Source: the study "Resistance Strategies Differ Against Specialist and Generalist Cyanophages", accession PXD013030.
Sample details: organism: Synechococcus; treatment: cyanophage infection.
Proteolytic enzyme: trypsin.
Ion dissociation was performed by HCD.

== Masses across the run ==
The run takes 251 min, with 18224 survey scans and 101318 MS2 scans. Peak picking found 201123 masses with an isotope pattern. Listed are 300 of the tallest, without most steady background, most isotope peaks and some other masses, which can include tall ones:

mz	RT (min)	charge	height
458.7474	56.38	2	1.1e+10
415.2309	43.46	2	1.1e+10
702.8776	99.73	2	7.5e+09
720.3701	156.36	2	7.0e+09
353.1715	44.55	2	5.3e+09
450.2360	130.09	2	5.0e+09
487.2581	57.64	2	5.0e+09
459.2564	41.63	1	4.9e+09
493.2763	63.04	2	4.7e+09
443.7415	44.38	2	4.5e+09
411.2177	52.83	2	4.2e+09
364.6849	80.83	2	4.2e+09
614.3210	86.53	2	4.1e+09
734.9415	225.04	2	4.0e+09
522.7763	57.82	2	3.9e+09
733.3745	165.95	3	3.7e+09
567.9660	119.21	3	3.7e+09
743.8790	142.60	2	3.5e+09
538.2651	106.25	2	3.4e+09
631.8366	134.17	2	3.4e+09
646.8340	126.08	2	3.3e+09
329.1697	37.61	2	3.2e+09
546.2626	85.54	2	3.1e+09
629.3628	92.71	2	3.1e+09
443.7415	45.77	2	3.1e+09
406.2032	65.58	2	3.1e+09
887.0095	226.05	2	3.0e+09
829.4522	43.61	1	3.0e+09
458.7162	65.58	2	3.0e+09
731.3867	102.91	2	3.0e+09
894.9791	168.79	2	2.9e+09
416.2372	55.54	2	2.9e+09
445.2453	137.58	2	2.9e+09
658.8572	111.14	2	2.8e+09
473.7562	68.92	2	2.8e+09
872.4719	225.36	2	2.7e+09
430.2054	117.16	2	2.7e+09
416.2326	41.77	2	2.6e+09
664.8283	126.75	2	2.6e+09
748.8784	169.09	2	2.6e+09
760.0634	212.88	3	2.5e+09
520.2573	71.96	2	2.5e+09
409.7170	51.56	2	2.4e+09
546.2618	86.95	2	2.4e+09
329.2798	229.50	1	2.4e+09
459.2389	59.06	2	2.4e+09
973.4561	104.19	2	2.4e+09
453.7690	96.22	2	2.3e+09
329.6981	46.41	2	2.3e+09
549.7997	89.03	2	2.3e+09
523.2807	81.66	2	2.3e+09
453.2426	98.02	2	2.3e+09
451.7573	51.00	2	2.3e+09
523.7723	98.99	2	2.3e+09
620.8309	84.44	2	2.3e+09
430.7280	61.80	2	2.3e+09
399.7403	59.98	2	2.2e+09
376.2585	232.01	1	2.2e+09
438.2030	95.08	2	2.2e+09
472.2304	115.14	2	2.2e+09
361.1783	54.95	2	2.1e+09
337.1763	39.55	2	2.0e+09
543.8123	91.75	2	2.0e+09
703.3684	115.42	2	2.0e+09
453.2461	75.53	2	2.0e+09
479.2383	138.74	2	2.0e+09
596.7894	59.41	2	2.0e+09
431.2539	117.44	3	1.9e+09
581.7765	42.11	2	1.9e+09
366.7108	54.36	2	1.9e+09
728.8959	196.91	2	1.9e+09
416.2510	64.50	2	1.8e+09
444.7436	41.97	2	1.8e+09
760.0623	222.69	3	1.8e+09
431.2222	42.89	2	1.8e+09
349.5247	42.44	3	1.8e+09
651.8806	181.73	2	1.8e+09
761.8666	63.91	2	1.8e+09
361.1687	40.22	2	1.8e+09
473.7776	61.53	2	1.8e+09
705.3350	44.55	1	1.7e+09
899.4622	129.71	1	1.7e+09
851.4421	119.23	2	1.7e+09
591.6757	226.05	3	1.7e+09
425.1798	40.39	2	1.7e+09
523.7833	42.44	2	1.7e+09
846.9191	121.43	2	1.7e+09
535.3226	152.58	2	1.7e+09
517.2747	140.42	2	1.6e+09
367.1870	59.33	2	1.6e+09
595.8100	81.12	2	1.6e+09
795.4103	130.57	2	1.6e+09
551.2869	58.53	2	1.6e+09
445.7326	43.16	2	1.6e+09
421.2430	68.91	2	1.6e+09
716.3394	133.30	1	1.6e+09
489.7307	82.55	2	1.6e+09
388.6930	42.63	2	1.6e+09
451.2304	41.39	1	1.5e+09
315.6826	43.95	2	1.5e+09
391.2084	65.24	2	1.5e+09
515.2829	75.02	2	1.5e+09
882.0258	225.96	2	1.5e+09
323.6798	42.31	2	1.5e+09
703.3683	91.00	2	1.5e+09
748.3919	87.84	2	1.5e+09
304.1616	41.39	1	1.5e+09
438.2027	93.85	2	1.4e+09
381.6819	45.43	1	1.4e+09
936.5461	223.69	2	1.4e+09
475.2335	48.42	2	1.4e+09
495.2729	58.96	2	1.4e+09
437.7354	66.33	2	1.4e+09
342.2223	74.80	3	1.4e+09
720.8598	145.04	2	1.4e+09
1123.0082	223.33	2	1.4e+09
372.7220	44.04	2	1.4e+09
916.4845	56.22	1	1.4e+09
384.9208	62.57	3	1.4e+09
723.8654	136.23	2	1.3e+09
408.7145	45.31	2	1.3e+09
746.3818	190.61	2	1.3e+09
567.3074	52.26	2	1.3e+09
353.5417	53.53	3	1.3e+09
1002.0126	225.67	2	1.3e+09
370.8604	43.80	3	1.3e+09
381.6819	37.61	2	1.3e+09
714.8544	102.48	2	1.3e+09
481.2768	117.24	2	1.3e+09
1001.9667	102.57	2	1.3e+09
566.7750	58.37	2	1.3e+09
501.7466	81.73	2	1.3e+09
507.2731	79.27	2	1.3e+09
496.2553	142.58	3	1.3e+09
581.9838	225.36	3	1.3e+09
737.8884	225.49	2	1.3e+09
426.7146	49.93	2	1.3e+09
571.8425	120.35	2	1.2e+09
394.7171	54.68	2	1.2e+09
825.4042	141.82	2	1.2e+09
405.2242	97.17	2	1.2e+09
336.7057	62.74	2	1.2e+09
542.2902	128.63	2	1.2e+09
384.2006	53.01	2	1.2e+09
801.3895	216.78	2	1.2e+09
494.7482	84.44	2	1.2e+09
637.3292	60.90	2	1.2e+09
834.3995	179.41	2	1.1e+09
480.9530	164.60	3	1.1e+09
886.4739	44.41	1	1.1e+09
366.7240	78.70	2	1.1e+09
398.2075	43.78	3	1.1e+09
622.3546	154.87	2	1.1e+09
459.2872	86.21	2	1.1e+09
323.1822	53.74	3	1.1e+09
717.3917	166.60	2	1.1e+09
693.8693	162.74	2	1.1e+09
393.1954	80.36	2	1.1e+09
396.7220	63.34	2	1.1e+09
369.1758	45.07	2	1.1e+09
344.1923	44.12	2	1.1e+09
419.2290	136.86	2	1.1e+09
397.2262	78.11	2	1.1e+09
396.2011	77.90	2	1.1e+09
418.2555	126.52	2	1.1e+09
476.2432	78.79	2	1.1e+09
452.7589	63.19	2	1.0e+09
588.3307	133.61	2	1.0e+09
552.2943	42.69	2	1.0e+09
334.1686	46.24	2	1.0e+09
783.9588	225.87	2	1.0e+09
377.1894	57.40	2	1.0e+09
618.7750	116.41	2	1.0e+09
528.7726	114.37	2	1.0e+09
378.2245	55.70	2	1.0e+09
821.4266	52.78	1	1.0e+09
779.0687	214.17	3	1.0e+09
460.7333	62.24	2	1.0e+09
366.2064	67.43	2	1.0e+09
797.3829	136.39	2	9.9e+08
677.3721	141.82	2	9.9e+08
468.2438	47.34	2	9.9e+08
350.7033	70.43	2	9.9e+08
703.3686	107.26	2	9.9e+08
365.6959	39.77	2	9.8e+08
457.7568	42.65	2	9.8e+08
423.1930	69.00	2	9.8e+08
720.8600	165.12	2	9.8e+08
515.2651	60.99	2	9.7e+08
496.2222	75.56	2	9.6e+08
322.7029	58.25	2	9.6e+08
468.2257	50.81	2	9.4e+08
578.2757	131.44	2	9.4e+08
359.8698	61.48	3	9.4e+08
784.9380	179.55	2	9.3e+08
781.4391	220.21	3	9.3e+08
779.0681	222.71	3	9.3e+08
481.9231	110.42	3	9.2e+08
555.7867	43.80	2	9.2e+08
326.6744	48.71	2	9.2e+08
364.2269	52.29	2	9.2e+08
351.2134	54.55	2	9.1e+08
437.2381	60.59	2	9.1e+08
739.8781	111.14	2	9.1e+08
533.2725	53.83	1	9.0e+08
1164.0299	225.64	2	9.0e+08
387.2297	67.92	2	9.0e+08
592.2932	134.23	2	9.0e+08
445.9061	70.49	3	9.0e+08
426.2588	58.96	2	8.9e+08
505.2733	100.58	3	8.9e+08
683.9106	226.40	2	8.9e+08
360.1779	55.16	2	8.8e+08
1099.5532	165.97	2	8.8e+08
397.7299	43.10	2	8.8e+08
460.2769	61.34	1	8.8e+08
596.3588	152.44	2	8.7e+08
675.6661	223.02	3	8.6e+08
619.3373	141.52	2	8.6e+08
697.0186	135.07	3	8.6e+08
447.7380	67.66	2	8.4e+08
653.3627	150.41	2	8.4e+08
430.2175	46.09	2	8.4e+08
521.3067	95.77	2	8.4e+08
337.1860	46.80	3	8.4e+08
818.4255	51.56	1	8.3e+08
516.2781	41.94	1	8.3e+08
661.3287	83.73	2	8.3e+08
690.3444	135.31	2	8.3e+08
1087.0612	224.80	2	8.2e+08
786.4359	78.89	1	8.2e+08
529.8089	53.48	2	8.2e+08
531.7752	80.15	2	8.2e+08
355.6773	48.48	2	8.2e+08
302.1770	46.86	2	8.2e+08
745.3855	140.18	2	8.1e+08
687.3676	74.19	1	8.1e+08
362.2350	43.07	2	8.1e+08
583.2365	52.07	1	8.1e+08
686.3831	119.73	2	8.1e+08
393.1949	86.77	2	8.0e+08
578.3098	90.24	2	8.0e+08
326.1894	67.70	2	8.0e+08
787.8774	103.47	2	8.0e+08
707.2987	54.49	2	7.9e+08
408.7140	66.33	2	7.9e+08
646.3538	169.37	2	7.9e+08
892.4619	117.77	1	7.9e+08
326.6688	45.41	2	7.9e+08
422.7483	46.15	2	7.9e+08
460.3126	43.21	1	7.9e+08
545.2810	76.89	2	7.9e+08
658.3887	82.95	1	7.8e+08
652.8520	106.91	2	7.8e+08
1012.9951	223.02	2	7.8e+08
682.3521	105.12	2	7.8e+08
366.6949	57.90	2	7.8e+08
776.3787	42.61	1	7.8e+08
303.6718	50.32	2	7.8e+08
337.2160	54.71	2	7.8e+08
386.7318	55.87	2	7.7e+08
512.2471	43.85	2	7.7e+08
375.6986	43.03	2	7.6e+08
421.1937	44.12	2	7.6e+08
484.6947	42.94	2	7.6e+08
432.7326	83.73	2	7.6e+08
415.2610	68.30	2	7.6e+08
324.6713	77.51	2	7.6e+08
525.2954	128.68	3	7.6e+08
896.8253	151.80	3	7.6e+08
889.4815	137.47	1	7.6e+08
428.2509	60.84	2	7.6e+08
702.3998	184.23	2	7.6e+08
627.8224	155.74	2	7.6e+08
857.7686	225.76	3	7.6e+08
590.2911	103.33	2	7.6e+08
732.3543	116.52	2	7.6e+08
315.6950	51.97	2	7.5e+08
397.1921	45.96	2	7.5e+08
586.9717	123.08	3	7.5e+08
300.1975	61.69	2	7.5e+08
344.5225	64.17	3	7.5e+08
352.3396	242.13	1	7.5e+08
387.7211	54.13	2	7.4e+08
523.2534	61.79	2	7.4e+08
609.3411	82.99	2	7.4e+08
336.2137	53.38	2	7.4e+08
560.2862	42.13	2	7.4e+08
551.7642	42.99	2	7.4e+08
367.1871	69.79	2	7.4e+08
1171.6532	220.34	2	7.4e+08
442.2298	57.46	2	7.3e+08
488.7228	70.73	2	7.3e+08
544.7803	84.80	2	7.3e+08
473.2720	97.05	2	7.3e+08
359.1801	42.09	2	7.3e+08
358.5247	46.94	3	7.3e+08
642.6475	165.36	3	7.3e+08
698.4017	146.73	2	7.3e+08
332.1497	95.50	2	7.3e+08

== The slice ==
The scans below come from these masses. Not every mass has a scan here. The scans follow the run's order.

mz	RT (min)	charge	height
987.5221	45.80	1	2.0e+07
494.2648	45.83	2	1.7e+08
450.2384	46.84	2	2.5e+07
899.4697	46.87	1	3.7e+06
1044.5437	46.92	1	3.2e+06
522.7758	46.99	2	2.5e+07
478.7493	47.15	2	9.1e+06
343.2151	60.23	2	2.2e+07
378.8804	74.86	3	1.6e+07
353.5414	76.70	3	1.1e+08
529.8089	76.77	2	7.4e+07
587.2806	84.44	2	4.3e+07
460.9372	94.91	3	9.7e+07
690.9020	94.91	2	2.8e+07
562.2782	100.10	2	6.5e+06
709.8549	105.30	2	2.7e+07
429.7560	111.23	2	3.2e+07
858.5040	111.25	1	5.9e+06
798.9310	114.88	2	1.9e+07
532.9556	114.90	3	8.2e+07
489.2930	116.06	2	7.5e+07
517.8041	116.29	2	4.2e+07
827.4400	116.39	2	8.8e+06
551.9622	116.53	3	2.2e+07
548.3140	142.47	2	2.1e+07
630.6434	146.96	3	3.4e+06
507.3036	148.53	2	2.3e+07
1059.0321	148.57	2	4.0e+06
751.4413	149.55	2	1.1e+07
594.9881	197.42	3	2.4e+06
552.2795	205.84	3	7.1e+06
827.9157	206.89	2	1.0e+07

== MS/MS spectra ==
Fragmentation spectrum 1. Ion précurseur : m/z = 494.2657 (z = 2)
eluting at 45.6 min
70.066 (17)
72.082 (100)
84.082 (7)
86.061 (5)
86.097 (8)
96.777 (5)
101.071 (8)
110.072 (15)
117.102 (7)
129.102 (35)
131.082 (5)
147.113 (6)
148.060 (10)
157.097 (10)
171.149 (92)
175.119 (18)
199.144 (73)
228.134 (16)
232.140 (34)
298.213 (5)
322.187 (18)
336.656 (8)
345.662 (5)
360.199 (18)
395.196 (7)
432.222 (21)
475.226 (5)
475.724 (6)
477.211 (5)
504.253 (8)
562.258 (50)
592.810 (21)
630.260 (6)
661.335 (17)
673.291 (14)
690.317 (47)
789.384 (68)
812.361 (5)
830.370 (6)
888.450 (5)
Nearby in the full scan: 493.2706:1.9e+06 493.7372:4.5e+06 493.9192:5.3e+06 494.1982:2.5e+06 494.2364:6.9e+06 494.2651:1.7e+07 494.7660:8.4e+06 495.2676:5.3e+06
Peak assignments: immonium V (72.082), immonium Q (101.071), a2+ (171.149), y1+ (175.119), b2+ (199.144), internal VQ (228.134), y2+ (232.140), b3+ (298.213), y6-H2O++ (336.656), y6++ (345.662), y3+ (360.199), y7++ (395.196), y4+ (475.226), y5+ (562.258), y6-NH3+ (673.291), y6+ (690.317), y7+ (789.384), y8+ (888.450)
First choice: VVVQSDQGR
Conf.: very strong, 99%

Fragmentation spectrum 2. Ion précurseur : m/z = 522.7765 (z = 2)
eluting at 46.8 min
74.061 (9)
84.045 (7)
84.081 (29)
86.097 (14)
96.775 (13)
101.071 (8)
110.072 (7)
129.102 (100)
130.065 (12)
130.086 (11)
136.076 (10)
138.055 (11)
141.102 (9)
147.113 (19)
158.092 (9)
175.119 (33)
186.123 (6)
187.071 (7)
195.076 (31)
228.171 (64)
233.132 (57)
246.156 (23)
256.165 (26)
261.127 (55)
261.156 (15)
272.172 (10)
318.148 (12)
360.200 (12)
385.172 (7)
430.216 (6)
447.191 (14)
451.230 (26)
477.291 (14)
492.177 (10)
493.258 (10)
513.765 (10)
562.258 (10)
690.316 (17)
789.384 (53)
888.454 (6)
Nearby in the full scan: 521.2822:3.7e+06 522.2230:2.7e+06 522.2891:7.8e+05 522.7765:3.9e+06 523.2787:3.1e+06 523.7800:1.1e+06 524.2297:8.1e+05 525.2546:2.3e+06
Relative to scan 1, this peptide measures about 57.02 Da heavier. Recurring here: that scan's y1+, y3+, y5+, y6+, y7+ and y8+. Moved by the same mass: scan 1's b2+ to 256.165.
Peak assignments: immonium Q-NH3 (84.045), immonium Q (101.071), a1+ (129.102), y1-NH3+ (158.092), y1+ (175.119), a2+ (228.171), b2+ (256.165), y3+ (360.200), precursor-H2O++ (513.765), y5+ (562.258), y6+ (690.316), y7+ (789.384), y8+ (888.454)
First choice: (+57.02)-VVVQSDQGR
Conf.: strong, 85%
Competing matches: anything else (very weak, 15%)

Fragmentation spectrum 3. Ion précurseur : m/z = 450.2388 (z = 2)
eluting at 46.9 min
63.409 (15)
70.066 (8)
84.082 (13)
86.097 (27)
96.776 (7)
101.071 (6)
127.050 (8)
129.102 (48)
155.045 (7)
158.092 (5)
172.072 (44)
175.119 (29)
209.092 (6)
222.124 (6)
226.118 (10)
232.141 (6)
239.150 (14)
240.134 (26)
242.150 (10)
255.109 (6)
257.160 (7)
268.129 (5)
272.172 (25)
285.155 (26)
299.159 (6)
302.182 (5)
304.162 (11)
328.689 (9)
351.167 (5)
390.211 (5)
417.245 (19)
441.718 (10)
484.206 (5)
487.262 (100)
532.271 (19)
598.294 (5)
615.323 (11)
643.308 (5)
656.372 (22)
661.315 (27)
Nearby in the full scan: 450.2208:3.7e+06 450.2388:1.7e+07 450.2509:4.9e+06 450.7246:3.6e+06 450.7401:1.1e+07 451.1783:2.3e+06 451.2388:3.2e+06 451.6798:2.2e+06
Peak assignments: immonium P (70.066), immonium L/I (86.097), immonium Q (101.071), b2-NH3+ (155.045), y1-NH3+ (158.092), b2+ (172.072), y1+ (175.119), internal QP (226.118), y2+ (232.141), internal LQ (242.150), a3+ (257.160), b3-NH3+ (268.129), b3+ (285.155), y6-H2O++ (299.159), y4+ (390.211), y5+ (487.262), y6-NH3+ (598.294), y6+ (615.323)
First choice: GNLQPGTGR
Conf.: very strong, 99%

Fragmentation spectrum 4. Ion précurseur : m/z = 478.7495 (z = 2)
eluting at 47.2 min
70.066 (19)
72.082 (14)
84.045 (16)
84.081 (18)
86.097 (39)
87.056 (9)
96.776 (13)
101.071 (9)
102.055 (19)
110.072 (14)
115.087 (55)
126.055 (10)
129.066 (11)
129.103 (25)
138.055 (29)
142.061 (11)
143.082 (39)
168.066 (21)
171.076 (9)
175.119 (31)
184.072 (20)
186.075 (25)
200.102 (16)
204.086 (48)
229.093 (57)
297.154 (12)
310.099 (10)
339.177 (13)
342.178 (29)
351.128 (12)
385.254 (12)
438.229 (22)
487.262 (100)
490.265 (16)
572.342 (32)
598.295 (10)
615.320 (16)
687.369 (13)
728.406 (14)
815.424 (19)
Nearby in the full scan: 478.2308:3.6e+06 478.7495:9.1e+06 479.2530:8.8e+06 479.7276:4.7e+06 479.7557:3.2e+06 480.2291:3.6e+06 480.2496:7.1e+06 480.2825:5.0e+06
Against scan 3, the neutral mass is about 57.02 Da heavier. Recurring here: that scan's y1+, y5+ and y6+. Shifted by that mass: scan 3's b2+ to 229.093, b3+ to 342.178.
Peak assignments: immonium P (70.066), immonium Q-NH3 (84.045), immonium L/I (86.097), a1+ (87.056), immonium Q (101.071), y1+ (175.119), b2+ (229.093), b3+ (342.178), y5+ (487.262), y6-NH3+ (598.295), y6+ (615.320), y7+ (728.406)
First choice: (+57.02)-GNLQPGTGR
Conf.: moderate, 70%
Competing matches: anything else (very weak, 30%)

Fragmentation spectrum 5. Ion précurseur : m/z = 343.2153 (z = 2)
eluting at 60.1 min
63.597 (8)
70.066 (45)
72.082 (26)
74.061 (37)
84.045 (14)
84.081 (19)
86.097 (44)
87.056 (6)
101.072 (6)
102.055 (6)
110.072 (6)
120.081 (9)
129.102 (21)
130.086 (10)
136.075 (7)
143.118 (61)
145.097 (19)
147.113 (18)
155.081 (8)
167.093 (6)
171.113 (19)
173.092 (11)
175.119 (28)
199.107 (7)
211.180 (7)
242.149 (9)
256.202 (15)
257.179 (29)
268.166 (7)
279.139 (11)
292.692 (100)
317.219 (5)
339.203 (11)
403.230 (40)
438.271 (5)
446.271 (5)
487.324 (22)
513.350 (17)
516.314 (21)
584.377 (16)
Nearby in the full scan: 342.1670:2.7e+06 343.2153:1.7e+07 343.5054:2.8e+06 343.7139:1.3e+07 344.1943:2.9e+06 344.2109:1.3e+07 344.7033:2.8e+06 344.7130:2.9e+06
Peak assignments: immonium P (70.066), immonium V (72.082), a1+ (74.061), immonium K-NH3 (84.081), immonium L/I (86.097), y1-H2O+ (129.102), y1-NH3+ (130.086), y1+ (147.113), internal PG (155.081), a2+ (171.113), b2+ (199.107), internal GLA (242.149), internal PGL (268.166), y6++ (292.692), y3+ (317.219), internal PGLA (339.203), internal PGLAV (438.271), y5+ (487.324), y6+ (584.377)
First choice: TPGLAVK
Conf.: very strong, 98%

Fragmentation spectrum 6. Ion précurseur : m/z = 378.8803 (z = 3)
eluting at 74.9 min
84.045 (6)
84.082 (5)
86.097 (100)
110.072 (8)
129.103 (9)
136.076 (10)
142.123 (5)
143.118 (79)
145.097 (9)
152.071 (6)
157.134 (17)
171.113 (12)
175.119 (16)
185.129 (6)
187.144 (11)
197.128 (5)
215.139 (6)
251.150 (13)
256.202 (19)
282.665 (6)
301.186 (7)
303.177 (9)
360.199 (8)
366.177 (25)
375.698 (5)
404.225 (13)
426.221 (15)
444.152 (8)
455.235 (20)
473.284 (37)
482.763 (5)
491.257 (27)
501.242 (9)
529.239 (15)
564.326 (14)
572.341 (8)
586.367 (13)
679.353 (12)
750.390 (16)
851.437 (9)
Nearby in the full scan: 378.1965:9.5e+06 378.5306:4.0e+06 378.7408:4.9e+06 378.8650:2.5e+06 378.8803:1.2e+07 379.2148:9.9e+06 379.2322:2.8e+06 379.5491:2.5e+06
Peak assignments: immonium K-NH3 (84.082), immonium L/I (86.097), y1-H2O+ (129.103), a2+ (143.118), b2+ (171.113), internal IT-CO (187.144), internal IT-H2O (197.128), internal IT (215.139), a3+ (256.202), y5++ (282.665), y7++ (375.698), y8++ (426.221), y9++ (482.763), y5+ (564.326), y6+ (679.353), y7+ (750.390), y8+ (851.437)
First choice: AVITADGGFRK
Conf.: very strong, 99%

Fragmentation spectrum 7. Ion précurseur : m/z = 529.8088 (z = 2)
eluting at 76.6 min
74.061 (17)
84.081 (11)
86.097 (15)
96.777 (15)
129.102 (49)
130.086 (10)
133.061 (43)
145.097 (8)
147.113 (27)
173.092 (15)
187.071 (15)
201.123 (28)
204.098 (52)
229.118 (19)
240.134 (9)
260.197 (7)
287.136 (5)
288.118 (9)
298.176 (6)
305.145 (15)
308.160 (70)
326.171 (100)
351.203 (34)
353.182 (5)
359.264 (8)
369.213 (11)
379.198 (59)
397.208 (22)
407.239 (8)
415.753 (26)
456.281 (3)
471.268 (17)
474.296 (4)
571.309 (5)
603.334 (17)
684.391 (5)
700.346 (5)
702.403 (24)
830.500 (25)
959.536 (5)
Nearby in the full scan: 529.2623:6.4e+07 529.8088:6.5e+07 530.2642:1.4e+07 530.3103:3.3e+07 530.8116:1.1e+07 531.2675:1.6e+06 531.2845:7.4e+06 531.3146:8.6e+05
Peak assignments: no ion series assigned
First choice: no peptide assigned

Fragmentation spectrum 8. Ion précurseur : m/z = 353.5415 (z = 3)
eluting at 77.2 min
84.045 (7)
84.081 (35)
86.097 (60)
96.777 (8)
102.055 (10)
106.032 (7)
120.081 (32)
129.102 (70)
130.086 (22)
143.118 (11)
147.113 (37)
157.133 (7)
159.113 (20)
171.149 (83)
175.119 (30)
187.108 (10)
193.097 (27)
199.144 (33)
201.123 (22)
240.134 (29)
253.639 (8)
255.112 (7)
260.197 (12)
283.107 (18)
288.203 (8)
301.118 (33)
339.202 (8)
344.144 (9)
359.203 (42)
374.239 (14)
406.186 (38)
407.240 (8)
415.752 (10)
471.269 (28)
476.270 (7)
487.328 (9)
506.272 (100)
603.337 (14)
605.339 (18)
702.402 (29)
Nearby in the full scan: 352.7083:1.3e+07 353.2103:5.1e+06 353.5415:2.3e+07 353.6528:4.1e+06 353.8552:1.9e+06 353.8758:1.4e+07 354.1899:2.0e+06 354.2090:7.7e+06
Peak assignments: no ion series assigned
First choice: unassigned

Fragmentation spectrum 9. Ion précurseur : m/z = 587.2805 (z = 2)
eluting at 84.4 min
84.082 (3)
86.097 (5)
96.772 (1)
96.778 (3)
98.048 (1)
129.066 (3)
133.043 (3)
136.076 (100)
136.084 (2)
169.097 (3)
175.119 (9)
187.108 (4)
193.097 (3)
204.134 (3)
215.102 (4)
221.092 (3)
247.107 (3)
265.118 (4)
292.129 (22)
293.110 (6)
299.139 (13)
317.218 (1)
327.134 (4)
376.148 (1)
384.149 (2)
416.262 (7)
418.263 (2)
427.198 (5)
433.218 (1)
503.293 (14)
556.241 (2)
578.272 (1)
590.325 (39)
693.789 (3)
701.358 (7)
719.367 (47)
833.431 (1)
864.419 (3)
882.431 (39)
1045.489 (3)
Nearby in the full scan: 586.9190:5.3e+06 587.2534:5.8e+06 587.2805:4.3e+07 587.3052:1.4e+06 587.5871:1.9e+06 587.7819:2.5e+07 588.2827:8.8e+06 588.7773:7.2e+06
Peak assignments: immonium L/I (86.097), b2+ (129.066), immonium Y (136.076), y1+ (175.119), internal GY-CO (193.097), internal GY (221.092), b3+ (292.129), internal YY-CO (299.139), internal YY (327.134), y4+ (416.262), y5+ (503.293), precursor-H2O++ (578.272), y6+ (590.325), y7-H2O+ (701.358), y7+ (719.367), y8-H2O+ (864.419), y8+ (882.431), y9+ (1045.489)
First choice: AGYYESSGALR
Conf.: very strong, 99%

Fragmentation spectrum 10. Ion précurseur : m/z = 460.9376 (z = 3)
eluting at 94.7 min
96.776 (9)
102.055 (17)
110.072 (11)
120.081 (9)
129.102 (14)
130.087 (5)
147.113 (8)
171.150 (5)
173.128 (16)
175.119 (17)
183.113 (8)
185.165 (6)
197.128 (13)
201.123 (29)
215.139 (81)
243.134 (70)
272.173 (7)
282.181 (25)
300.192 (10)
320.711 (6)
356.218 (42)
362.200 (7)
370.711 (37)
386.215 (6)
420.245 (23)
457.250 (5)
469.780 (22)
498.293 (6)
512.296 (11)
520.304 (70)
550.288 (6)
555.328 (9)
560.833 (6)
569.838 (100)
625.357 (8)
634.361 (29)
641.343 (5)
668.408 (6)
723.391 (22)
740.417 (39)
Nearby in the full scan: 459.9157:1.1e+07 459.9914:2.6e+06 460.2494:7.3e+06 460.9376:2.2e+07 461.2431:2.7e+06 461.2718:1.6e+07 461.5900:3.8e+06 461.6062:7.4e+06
Peak assignments: immonium E (102.055), internal VT-CO (173.128), y1+ (175.119), internal VT-H2O (183.113), internal VP (197.128), internal VT (201.123), a2+ (215.139), b2+ (243.134), y2+ (272.173), internal VTV-H2O (282.181), internal VTV (300.192), y6-NH3++ (362.200), y6++ (370.711), y7++ (420.245), y8++ (469.780), y9++ (520.304), y10-H2O++ (560.833), y10++ (569.838), y5-H2O+ (625.357), y11++ (634.361), y6-NH3+ (723.391), y6+ (740.417)
First choice: LEVTVVPTNRPR
Conf.: very strong, 99%

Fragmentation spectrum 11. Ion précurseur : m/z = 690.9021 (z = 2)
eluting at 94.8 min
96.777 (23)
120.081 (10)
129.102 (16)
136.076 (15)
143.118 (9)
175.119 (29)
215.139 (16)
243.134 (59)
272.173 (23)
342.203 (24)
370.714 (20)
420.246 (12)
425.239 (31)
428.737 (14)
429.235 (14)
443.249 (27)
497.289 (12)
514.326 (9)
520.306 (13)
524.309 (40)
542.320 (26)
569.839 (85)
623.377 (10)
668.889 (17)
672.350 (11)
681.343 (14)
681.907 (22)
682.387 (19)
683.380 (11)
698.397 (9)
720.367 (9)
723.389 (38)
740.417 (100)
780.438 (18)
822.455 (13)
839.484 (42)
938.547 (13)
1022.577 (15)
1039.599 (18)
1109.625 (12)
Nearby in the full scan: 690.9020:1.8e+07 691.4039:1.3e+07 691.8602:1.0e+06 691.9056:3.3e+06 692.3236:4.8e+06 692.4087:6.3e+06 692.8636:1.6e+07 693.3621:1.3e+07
The same neutral mass as scan 10, at another charge and at about the same time. The peaks in common include scan 10's b2+, y1+, y2+, y6+, y6++, y7++, y9++ and y10++.
Peak assignments: y1+ (175.119), a2+ (215.139), b2+ (243.134), y2+ (272.173), b3+ (342.203), y6++ (370.714), y7++ (420.246), b4-H2O+ (425.239), internal EVTV (429.235), b4+ (443.249), a5+ (514.326), y9++ (520.306), b5-H2O+ (524.309), b5+ (542.320), y10++ (569.839), b6-H2O+ (623.377), precursor-NH3++ (682.387), y6-NH3+ (723.389), y6+ (740.417), y7-NH3+ (822.455), b8+ (839.484), y8+ (938.547), y9-NH3+ (1022.577), y9+ (1039.599), b10+ (1109.625)
First choice: LEVTVVPTNRPR
Conf.: very strong, 99%

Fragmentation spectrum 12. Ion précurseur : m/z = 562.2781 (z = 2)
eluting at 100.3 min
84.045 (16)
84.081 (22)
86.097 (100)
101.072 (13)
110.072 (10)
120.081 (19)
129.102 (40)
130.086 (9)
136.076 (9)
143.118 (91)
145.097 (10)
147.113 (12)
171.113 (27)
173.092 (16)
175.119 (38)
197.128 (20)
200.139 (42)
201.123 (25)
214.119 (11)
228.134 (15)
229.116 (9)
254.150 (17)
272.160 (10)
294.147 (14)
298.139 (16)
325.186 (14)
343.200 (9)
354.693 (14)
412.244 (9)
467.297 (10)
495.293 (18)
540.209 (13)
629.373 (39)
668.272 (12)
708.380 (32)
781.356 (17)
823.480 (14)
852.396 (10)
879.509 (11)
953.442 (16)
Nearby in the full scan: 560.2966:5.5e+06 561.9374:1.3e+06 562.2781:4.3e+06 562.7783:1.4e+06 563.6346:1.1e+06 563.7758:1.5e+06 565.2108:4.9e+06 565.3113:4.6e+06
Peak assignments: immonium Q-NH3 (84.045), immonium K-NH3 (84.081), immonium L/I (86.097), immonium Q (101.072), y1-H2O+ (129.102), y1-NH3+ (130.086), a2+ (143.118), internal TA-CO (145.097), y1+ (147.113), b2+ (171.113), internal TA (173.092), b3-H2O+ (254.150), b3+ (272.160), y2+ (294.147), b4-H2O+ (325.186), b4+ (343.200), y4+ (540.209), y5+ (668.272), y6+ (781.356), y7+ (852.396), y8+ (953.442)
First choice: GITALQMDM(+15.99)K
Conf.: strong, 95%

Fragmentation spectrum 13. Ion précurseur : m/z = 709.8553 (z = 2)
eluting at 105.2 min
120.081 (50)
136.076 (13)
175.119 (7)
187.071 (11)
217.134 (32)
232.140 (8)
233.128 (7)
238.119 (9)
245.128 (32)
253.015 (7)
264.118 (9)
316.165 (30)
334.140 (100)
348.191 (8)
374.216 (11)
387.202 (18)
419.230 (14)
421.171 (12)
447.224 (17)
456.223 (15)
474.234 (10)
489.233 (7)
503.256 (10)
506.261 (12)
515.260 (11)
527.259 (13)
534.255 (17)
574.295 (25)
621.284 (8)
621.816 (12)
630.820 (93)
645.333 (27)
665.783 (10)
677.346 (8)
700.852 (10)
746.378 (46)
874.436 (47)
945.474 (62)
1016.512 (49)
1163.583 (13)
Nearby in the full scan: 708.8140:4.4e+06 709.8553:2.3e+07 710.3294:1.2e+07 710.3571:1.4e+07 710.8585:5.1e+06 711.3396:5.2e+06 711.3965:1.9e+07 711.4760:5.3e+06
Peak assignments: no ion series assigned
First choice: none found

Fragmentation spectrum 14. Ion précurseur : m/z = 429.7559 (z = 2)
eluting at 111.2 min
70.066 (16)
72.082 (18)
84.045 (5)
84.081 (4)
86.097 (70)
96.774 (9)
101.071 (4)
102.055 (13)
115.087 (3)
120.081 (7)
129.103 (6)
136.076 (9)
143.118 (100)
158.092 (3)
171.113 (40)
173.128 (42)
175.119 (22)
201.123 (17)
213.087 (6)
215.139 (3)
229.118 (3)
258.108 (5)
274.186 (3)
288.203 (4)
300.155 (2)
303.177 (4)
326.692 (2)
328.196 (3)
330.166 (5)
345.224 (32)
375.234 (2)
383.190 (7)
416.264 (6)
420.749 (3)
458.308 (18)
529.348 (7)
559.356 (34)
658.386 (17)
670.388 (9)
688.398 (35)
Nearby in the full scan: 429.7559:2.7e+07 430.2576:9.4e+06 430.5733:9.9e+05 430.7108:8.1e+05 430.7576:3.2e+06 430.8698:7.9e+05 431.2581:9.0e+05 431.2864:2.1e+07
Peak assignments: immonium V (72.082), immonium E-H2O (84.045), immonium L/I (86.097), immonium E (102.055), a1+ (143.118), y1-NH3+ (158.092), b1+ (171.113), y1+ (175.119), y2+ (288.203), b2+ (300.155), b3-H2O+ (383.190), precursor-H2O++ (420.749), y4+ (458.308), y5+ (559.356), y6-H2O+ (670.388), y6+ (688.398)
First choice: (+57.02)-LETAVLR
Conf.: strong, 90%

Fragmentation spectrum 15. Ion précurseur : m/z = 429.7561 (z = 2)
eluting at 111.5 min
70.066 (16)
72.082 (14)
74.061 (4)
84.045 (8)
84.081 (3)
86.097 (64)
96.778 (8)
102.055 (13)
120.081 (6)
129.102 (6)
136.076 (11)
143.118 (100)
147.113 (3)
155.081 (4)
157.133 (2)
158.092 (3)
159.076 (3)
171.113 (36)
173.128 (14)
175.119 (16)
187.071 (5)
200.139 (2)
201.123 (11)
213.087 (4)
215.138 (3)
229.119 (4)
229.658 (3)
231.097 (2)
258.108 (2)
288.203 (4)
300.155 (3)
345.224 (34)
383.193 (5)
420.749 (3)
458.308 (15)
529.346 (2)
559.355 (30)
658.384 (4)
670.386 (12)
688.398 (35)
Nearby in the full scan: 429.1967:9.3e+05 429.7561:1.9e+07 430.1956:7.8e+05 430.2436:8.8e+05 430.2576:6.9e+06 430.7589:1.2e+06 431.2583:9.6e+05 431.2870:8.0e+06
Same precursor as scan 14 and at about the same time. Recurring here: scan 14's b1+, b2+, y1+, y2+, y4+, y5+ and y6+.
Peak assignments: immonium V (72.082), immonium T (74.061), immonium E-H2O (84.045), immonium L/I (86.097), immonium E (102.055), a1+ (143.118), y1-NH3+ (158.092), b1+ (171.113), y1+ (175.119), internal ET-H2O (213.087), y4++ (229.658), internal ET (231.097), y2+ (288.203), b2+ (300.155), b3-H2O+ (383.193), precursor-H2O++ (420.749), y4+ (458.308), y5+ (559.355), y6-H2O+ (670.386), y6+ (688.398)
First choice: (+57.02)-LETAVLR
Conf.: strong, 90%

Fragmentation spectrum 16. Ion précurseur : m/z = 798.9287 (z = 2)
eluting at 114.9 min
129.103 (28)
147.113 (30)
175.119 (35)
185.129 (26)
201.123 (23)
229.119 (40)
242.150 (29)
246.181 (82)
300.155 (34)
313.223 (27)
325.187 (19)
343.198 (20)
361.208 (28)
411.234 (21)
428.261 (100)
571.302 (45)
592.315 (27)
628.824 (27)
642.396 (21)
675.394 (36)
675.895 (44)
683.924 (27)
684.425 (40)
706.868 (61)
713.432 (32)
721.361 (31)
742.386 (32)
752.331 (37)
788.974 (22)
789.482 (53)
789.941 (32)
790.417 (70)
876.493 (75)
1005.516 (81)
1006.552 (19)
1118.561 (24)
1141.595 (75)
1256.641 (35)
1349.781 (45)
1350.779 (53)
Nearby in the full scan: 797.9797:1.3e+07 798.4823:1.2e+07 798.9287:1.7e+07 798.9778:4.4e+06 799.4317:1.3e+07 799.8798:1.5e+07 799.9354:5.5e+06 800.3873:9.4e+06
Peak assignments: y1+ (175.119), b2+ (185.129), b3+ (242.150), y4-NH3+ (411.234), y4+ (428.261), b6+ (592.315), y11++ (628.824), y6+ (642.396), y13++ (706.868), y7+ (713.432), b7+ (721.361), y14++ (742.386), precursor-NH3++ (790.417), y8+ (876.493), y11+ (1256.641)
First choice: IAGVNHEYATIPGVR
Conf.: very strong, 99%

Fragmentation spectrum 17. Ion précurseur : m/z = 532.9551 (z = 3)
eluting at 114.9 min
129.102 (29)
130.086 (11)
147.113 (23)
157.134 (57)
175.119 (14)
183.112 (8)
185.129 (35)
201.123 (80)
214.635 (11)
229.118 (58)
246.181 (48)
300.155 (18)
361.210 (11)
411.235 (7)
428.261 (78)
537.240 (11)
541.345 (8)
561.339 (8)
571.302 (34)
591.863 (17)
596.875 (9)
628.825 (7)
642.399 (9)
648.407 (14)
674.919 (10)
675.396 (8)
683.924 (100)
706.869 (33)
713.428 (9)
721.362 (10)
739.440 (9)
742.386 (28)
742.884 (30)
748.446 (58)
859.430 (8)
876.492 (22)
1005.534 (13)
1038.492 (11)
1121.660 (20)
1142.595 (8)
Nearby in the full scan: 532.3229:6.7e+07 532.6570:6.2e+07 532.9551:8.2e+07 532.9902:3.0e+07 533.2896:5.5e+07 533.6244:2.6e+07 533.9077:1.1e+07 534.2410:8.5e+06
Same neutral mass as scan 16, in a different charge state and at about the same time. Recurring here: that scan's y1+, y4+, y6+, y7+, y8+, y11++, y13++ and y14++.
Peak assignments: a2+ (157.134), y1+ (175.119), b2+ (185.129), y4++ (214.635), y4-NH3+ (411.235), y4+ (428.261), y5+ (541.345), y11++ (628.825), y6+ (642.399), y13++ (706.869), y7+ (713.428), b7+ (721.362), y14++ (742.386), y14++ isotope (742.884), y8+ (876.492), y9+ (1005.534), b10-H2O+ (1038.492), y10+ (1142.595)
First choice: IAGVNHEYATIPGVR
Conf.: very strong, 99%

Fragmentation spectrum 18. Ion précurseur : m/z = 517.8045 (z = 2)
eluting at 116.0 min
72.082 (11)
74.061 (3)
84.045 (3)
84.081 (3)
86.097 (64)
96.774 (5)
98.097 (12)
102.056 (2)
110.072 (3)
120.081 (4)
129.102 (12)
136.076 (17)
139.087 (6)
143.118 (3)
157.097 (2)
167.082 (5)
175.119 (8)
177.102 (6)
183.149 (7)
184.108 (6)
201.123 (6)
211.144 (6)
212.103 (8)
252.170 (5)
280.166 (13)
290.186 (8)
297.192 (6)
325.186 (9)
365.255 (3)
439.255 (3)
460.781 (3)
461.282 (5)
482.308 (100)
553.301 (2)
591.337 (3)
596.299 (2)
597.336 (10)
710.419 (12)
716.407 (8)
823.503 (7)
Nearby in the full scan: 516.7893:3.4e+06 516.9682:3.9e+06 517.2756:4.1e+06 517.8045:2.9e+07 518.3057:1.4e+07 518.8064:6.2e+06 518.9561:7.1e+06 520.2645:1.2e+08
Peak assignments: immonium L/I (86.097), y1+ (175.119), internal PI-CO (183.149), a2+ (184.108), internal PI (211.144), b2+ (212.103), a3+ (297.192), b3+ (325.186), internal PIID (439.255), y8++ (460.781), y4+ (482.308), b5+ (553.301), y5+ (597.336), y6+ (710.419), y7+ (823.503)
First choice: (+57.02)-GPIIDPPIR
Conf.: strong, 85%
Competing matches: anything else (very weak, 15%)

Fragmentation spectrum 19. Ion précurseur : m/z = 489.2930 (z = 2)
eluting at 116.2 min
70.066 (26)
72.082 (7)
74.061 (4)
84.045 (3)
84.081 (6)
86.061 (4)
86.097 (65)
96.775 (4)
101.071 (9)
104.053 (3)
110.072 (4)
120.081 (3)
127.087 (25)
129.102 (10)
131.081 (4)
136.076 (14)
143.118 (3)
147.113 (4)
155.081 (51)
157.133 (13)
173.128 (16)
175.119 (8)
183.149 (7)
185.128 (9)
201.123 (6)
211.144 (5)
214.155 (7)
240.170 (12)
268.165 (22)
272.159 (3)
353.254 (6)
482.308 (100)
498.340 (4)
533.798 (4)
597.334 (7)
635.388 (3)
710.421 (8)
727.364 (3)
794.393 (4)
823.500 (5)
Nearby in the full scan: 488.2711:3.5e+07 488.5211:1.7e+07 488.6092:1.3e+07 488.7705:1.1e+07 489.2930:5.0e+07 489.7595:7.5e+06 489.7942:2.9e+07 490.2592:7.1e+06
Against scan 18, the neutral mass is about 57.02 Da lighter. Recurring here: scan 18's y1+, y4+, y5+, y6+ and y7+. Shifted by that mass: scan 18's b2+ to 155.081, b3+ to 268.165.
Peak assignments: immonium P (70.066), immonium L/I (86.097), a2+ (127.087), b2+ (155.081), y1+ (175.119), internal PI-CO (183.149), internal PI (211.144), a3+ (240.170), b3+ (268.165), y4+ (482.308), y5+ (597.334), y6+ (710.421), y7+ (823.500)
First choice: GPIIDPPIR
Conf.: very strong, 99%

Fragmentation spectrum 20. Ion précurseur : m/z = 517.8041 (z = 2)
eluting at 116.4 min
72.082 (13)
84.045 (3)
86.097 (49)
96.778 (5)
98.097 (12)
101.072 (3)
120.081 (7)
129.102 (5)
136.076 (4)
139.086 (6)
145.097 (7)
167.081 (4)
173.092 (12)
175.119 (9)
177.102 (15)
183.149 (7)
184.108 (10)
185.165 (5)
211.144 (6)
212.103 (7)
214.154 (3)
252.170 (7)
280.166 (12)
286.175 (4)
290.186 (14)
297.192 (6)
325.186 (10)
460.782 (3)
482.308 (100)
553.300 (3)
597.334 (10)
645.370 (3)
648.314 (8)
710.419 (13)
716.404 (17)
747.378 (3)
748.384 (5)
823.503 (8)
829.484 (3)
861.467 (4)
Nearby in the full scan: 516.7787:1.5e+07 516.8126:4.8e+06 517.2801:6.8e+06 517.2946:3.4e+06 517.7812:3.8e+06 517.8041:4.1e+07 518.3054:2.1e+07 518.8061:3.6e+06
Same precursor as scan 18 and at about the same time. The peaks in common include scan 18's b3+, b5+, y1+, y4+, y5+, y6+, y7+ and y8++.
Peak assignments: immonium L/I (86.097), y1+ (175.119), internal PI-CO (183.149), a2+ (184.108), internal PI (211.144), b2+ (212.103), a3+ (297.192), b3+ (325.186), y8++ (460.782), y4+ (482.308), b5+ (553.300), y5+ (597.334), y6+ (710.419), y7+ (823.503)
First choice: (+57.02)-GPIIDPPIR
Conf.: strong, 85%
Competing matches: anything else (very weak, 15%)

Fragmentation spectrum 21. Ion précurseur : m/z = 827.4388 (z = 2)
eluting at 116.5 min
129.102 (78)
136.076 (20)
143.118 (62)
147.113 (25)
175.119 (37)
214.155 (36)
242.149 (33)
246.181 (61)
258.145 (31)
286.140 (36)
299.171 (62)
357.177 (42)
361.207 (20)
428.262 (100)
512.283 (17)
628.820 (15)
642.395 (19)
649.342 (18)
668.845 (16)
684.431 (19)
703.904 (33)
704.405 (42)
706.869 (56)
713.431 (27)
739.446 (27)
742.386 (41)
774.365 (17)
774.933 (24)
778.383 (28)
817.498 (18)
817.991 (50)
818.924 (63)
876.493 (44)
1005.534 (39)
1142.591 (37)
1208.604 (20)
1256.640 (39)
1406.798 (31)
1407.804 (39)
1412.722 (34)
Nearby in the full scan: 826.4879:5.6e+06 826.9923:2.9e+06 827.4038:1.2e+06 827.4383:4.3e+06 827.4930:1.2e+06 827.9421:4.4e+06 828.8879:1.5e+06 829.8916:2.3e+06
Against scan 17, this peptide measures about 57.02 Da heavier. Recurring here: scan 17's y6+, y7+, y8+, y9+, y10+, y11++, y13++ and y14++. Moved by the same mass: scan 17's b2+ to 242.149, b7+ to 778.383.
Peak assignments: immonium Y (136.076), a1+ (143.118), y1+ (175.119), a2+ (214.155), b2+ (242.149), b3+ (299.171), y4+ (428.262), b5+ (512.283), y11++ (628.820), y6+ (642.395), b6+ (649.342), y13++ (706.869), y7+ (713.431), y14++ (742.386), b7+ (778.383), precursor-NH3++ (818.924), y8+ (876.493), y9+ (1005.534), y10+ (1142.591), b11-H2O+ (1208.604), y11+ (1256.640), y13+ (1412.722)
First choice: (+57.02)-IAGVNHEYATIPGVR
Conf.: strong, 85%
Competing matches: anything else (very weak, 15%)

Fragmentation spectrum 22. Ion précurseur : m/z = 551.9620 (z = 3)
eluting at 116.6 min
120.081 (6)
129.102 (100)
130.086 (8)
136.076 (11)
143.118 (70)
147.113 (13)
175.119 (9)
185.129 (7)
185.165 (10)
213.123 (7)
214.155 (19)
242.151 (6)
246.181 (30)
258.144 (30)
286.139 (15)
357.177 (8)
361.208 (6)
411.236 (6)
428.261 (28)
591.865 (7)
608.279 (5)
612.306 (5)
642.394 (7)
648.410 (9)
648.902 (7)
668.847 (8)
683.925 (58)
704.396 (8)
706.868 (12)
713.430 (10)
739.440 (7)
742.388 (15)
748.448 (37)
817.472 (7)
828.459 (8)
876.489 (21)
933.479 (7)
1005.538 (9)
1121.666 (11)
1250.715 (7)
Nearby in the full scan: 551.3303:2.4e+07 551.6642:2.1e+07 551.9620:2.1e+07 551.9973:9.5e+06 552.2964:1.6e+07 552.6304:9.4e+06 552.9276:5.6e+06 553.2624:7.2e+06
The same neutral mass as scan 21, at another charge and at about the same time. The peaks in common include that scan's y1+, y4+, y6+, y7+, y8+, y9+, y13++ and y14++.
Peak assignments: immonium Y (136.076), a1+ (143.118), y1+ (175.119), a2+ (214.155), b2+ (242.151), y4-NH3+ (411.236), y4+ (428.261), y6+ (642.394), y13++ (706.868), y7+ (713.430), y14++ (742.388), y8+ (876.489), y9+ (1005.538)
First choice: (+57.02)-IAGVNHEYATIPGVR
Conf.: weak, 60%
Competing matches: IAGVNH(+57.02)EYATIPGVR (very weak, 10%); anything else (very weak, 30%)
Too few site-determining ions to place the modification firmly.

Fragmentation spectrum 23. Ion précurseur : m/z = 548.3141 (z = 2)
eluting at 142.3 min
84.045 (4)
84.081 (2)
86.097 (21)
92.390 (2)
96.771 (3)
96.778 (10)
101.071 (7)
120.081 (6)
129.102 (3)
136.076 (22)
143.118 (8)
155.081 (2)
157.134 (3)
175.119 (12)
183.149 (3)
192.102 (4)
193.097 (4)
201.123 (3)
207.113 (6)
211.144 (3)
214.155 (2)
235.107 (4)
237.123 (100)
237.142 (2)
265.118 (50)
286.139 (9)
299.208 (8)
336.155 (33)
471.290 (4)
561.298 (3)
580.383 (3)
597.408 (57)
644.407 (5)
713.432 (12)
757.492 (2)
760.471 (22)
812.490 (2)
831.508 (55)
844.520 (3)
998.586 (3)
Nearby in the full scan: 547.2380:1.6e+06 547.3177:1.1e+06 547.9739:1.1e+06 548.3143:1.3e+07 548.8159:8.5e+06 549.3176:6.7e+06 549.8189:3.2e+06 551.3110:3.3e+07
Peak assignments: immonium L/I (86.097), immonium Y (136.076), y1+ (175.119), internal PI-CO (183.149), internal YA-CO (207.113), internal PI (211.144), internal YA (235.107), a2+ (237.123), b2+ (265.118), y5++ (299.208), b3+ (336.155), y5-NH3+ (580.383), y5+ (597.408), y6+ (760.471), y7+ (831.508)
First choice: TYAYPIVLR
Conf.: very strong, 99%

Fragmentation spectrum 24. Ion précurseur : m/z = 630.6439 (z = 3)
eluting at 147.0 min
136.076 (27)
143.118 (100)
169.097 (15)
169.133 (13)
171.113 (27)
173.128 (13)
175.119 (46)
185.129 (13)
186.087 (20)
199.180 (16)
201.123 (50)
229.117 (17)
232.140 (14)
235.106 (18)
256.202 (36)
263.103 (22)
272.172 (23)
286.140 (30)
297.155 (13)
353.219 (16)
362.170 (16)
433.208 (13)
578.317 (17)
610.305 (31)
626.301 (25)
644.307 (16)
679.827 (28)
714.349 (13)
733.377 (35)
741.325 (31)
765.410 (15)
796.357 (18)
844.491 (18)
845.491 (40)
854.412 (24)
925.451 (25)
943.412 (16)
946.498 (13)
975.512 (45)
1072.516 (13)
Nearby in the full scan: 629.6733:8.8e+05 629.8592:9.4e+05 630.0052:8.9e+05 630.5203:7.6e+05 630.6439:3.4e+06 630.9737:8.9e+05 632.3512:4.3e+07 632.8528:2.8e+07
Peak assignments: a2+ (143.118), b2+ (171.113), y1+ (175.119), internal AGG (186.087), b3+ (286.140), internal VDF (362.170), b4+ (433.208), y5+ (626.301), y12++ (644.307), y13++ (679.827), y6+ (741.325), y7+ (854.412), y8+ (925.451), y9+ (1072.516)
First choice: AVDFVAGGTFAIDGHQER
Conf.: very strong, 99%

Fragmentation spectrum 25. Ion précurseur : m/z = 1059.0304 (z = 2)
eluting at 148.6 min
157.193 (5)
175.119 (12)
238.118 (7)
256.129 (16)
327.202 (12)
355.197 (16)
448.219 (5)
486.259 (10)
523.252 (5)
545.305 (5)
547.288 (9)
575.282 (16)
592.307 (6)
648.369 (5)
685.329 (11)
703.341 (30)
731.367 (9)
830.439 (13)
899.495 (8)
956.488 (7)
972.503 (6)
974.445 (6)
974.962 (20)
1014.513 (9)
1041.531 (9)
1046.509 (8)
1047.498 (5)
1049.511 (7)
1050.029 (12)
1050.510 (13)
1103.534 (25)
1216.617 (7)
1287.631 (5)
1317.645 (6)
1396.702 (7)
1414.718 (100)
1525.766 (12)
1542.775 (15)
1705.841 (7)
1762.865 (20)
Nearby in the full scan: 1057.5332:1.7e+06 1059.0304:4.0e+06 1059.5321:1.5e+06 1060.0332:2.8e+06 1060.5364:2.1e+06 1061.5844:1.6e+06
Peak assignments: y1+ (175.119), b3-H2O+ (238.118), b3+ (256.129), a4+ (327.202), b4+ (355.197), internal VGYQ (448.219), y4+ (545.305), a6+ (547.288), b6+ (575.282), b7-H2O+ (685.329), b7+ (703.341), y6+ (731.367), y7+ (830.439), y9+ (1046.509), precursor-H2O++ (1050.029), precursor-NH3++ (1050.510), y10+ (1103.534), y11+ (1216.617), b13+ (1287.631), y13-H2O+ (1396.702), y13+ (1414.718), y14+ (1542.775), y15+ (1705.841), y16+ (1762.865)
First choice: PSAVGYQPTLGTDVGELQER
Conf.: very strong, 99%

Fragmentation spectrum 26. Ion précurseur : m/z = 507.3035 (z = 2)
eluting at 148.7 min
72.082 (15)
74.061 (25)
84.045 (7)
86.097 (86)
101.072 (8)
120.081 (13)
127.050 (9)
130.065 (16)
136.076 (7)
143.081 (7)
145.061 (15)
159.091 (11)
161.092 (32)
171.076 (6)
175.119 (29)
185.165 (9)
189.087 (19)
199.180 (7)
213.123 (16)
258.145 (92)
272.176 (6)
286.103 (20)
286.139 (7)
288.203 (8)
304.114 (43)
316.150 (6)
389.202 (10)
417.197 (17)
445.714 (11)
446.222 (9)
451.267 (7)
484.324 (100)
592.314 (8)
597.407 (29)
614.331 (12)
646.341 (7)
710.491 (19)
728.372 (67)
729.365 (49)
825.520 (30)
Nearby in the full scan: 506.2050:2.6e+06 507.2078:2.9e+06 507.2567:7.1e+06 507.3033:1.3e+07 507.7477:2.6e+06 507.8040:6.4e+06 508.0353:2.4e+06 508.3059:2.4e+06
Peak assignments: immonium V (72.082), a1+ (74.061), immonium L/I (86.097), a2+ (161.092), b2-H2O+ (171.076), y1+ (175.119), b2+ (189.087), b3-H2O+ (286.103), b3+ (304.114), internal SDI (316.150), a4+ (389.202), b4+ (417.197), y4+ (484.324), y5+ (597.407), y6+ (710.491), y7+ (825.520)
First choice: TSDILPIVR
Conf.: very strong, 99%

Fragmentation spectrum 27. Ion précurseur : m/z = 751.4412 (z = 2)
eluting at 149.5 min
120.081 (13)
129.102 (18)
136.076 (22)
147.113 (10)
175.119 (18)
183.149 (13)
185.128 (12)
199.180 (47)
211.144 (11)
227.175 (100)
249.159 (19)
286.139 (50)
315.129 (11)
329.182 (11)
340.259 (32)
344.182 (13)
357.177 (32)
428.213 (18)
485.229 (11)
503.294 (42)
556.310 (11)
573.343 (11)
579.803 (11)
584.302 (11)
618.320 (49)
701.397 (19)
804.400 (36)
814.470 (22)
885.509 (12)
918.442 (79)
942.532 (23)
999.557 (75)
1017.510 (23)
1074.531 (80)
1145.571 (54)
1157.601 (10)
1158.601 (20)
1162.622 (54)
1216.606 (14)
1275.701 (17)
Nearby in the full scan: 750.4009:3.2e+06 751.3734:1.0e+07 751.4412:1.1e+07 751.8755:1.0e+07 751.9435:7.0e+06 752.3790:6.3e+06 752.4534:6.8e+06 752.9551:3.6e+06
Peak assignments: y1-H2O+ (129.102), immonium Y (136.076), y1+ (147.113), internal AI (185.128), a2+ (199.180), b2+ (227.175), b3+ (340.259), y6-NH3+ (556.310), y6+ (573.343), y7+ (701.397), y8+ (814.470), y9+ (885.509), y10+ (942.532), y11+ (999.557), y12+ (1162.622), y13+ (1275.701)
First choice: LLLYGGAIQQAGAVK
Conf.: very strong, 99%

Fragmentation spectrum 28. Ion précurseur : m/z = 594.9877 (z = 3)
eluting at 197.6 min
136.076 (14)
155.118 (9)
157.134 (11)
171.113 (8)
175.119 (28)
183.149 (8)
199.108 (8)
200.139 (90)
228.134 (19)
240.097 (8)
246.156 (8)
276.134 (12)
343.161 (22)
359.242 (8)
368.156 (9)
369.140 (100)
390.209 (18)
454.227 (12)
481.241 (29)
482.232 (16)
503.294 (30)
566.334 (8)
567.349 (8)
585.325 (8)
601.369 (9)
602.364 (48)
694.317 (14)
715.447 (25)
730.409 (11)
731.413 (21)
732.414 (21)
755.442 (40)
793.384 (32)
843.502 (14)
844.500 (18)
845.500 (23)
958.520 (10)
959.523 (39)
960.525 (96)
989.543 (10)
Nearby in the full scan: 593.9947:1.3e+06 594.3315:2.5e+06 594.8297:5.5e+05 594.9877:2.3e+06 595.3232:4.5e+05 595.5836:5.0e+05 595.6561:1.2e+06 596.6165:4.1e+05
Peak assignments: y1+ (175.119), internal AGDV (343.161), y3+ (390.209), y4+ (503.294), y5+ (602.364), b7+ (694.317), y6+ (715.447), b8+ (793.384), y7+ (843.502)
First choice: EHIAAGDVFQLVISQR
Conf.: weak, 50%
Competing matches: EHIAAGDVFQLVLSQR (weak, 50%)
Mass alone cannot separate the I and L versions.

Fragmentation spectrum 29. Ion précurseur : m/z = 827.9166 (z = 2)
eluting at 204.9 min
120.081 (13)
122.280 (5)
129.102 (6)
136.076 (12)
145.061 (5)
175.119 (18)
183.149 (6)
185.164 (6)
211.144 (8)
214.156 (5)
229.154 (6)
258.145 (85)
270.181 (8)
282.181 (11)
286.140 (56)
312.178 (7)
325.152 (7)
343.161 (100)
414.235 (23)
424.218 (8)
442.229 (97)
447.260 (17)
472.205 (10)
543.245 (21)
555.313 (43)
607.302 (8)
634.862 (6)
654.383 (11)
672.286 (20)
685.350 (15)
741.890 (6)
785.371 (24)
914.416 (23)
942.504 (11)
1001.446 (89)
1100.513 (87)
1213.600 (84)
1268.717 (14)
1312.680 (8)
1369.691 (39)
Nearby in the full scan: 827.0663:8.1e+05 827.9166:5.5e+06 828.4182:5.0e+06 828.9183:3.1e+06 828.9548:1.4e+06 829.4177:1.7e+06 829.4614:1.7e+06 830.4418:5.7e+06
Peak assignments: no ion series assigned
First choice: no reliable match

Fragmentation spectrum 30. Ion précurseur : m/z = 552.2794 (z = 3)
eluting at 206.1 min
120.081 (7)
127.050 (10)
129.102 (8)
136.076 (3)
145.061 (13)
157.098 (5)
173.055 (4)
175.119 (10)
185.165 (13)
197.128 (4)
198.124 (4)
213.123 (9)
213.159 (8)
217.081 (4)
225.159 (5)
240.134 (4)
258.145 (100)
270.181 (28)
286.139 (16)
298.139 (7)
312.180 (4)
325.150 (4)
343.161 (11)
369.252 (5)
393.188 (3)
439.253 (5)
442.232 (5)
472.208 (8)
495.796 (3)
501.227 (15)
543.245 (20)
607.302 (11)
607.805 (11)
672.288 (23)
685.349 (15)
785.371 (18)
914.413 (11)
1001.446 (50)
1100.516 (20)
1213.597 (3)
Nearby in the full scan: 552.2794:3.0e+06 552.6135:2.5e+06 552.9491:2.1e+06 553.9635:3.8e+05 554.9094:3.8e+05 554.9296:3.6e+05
Peak assignments: no ion series assigned
First choice: no peptide assigned

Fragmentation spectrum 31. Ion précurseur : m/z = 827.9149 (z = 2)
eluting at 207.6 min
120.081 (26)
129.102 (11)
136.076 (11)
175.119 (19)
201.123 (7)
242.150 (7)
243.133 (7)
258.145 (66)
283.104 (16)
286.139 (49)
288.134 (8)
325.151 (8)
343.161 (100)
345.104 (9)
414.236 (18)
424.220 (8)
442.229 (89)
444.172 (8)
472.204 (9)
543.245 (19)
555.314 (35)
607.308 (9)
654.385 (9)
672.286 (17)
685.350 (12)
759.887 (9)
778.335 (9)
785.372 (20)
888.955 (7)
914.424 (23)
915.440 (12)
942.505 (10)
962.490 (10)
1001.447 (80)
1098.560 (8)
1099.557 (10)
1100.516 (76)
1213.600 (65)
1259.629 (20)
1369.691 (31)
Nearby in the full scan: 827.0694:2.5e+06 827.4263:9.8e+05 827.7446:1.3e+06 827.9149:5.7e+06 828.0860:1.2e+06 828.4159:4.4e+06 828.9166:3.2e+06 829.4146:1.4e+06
Peak assignments: no ion series assigned
First choice: unidentified

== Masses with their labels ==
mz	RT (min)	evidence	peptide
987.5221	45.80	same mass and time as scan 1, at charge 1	VVVQSDQGR
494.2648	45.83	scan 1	VVVQSDQGR
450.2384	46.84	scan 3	GNLQPGTGR
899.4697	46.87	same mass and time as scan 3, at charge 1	GNLQPGTGR
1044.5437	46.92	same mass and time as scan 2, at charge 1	(+57.02)-VVVQSDQGR
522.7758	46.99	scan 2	(+57.02)-VVVQSDQGR
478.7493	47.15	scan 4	(+57.02)-GNLQPGTGR (uncertain)
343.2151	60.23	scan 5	TPGLAVK
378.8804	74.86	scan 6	AVITADGGFRK
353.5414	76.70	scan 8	unassigned
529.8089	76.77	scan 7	unassigned
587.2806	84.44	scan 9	AGYYESSGALR
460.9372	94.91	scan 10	LEVTVVPTNRPR
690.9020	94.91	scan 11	LEVTVVPTNRPR
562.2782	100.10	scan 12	GITALQMDM(+15.99)K
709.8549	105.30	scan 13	unassigned
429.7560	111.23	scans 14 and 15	(+57.02)-LETAVLR
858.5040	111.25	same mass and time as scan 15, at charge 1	(+57.02)-LETAVLR
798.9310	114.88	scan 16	IAGVNHEYATIPGVR
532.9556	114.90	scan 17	IAGVNHEYATIPGVR
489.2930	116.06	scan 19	GPIIDPPIR
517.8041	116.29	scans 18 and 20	(+57.02)-GPIIDPPIR
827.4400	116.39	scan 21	(+57.02)-IAGVNHEYATIPGVR
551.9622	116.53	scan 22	(+57.02)-IAGVNHEYATIPGVR (uncertain)
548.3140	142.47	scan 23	TYAYPIVLR
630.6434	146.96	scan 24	AVDFVAGGTFAIDGHQER
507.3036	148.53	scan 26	TSDILPIVR
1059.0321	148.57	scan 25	PSAVGYQPTLGTDVGELQER
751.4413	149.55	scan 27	LLLYGGAIQQAGAVK
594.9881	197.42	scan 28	EHIAAGDVFQLVISQR (I or L uncertain)
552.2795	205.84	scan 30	unassigned
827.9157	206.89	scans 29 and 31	unassigned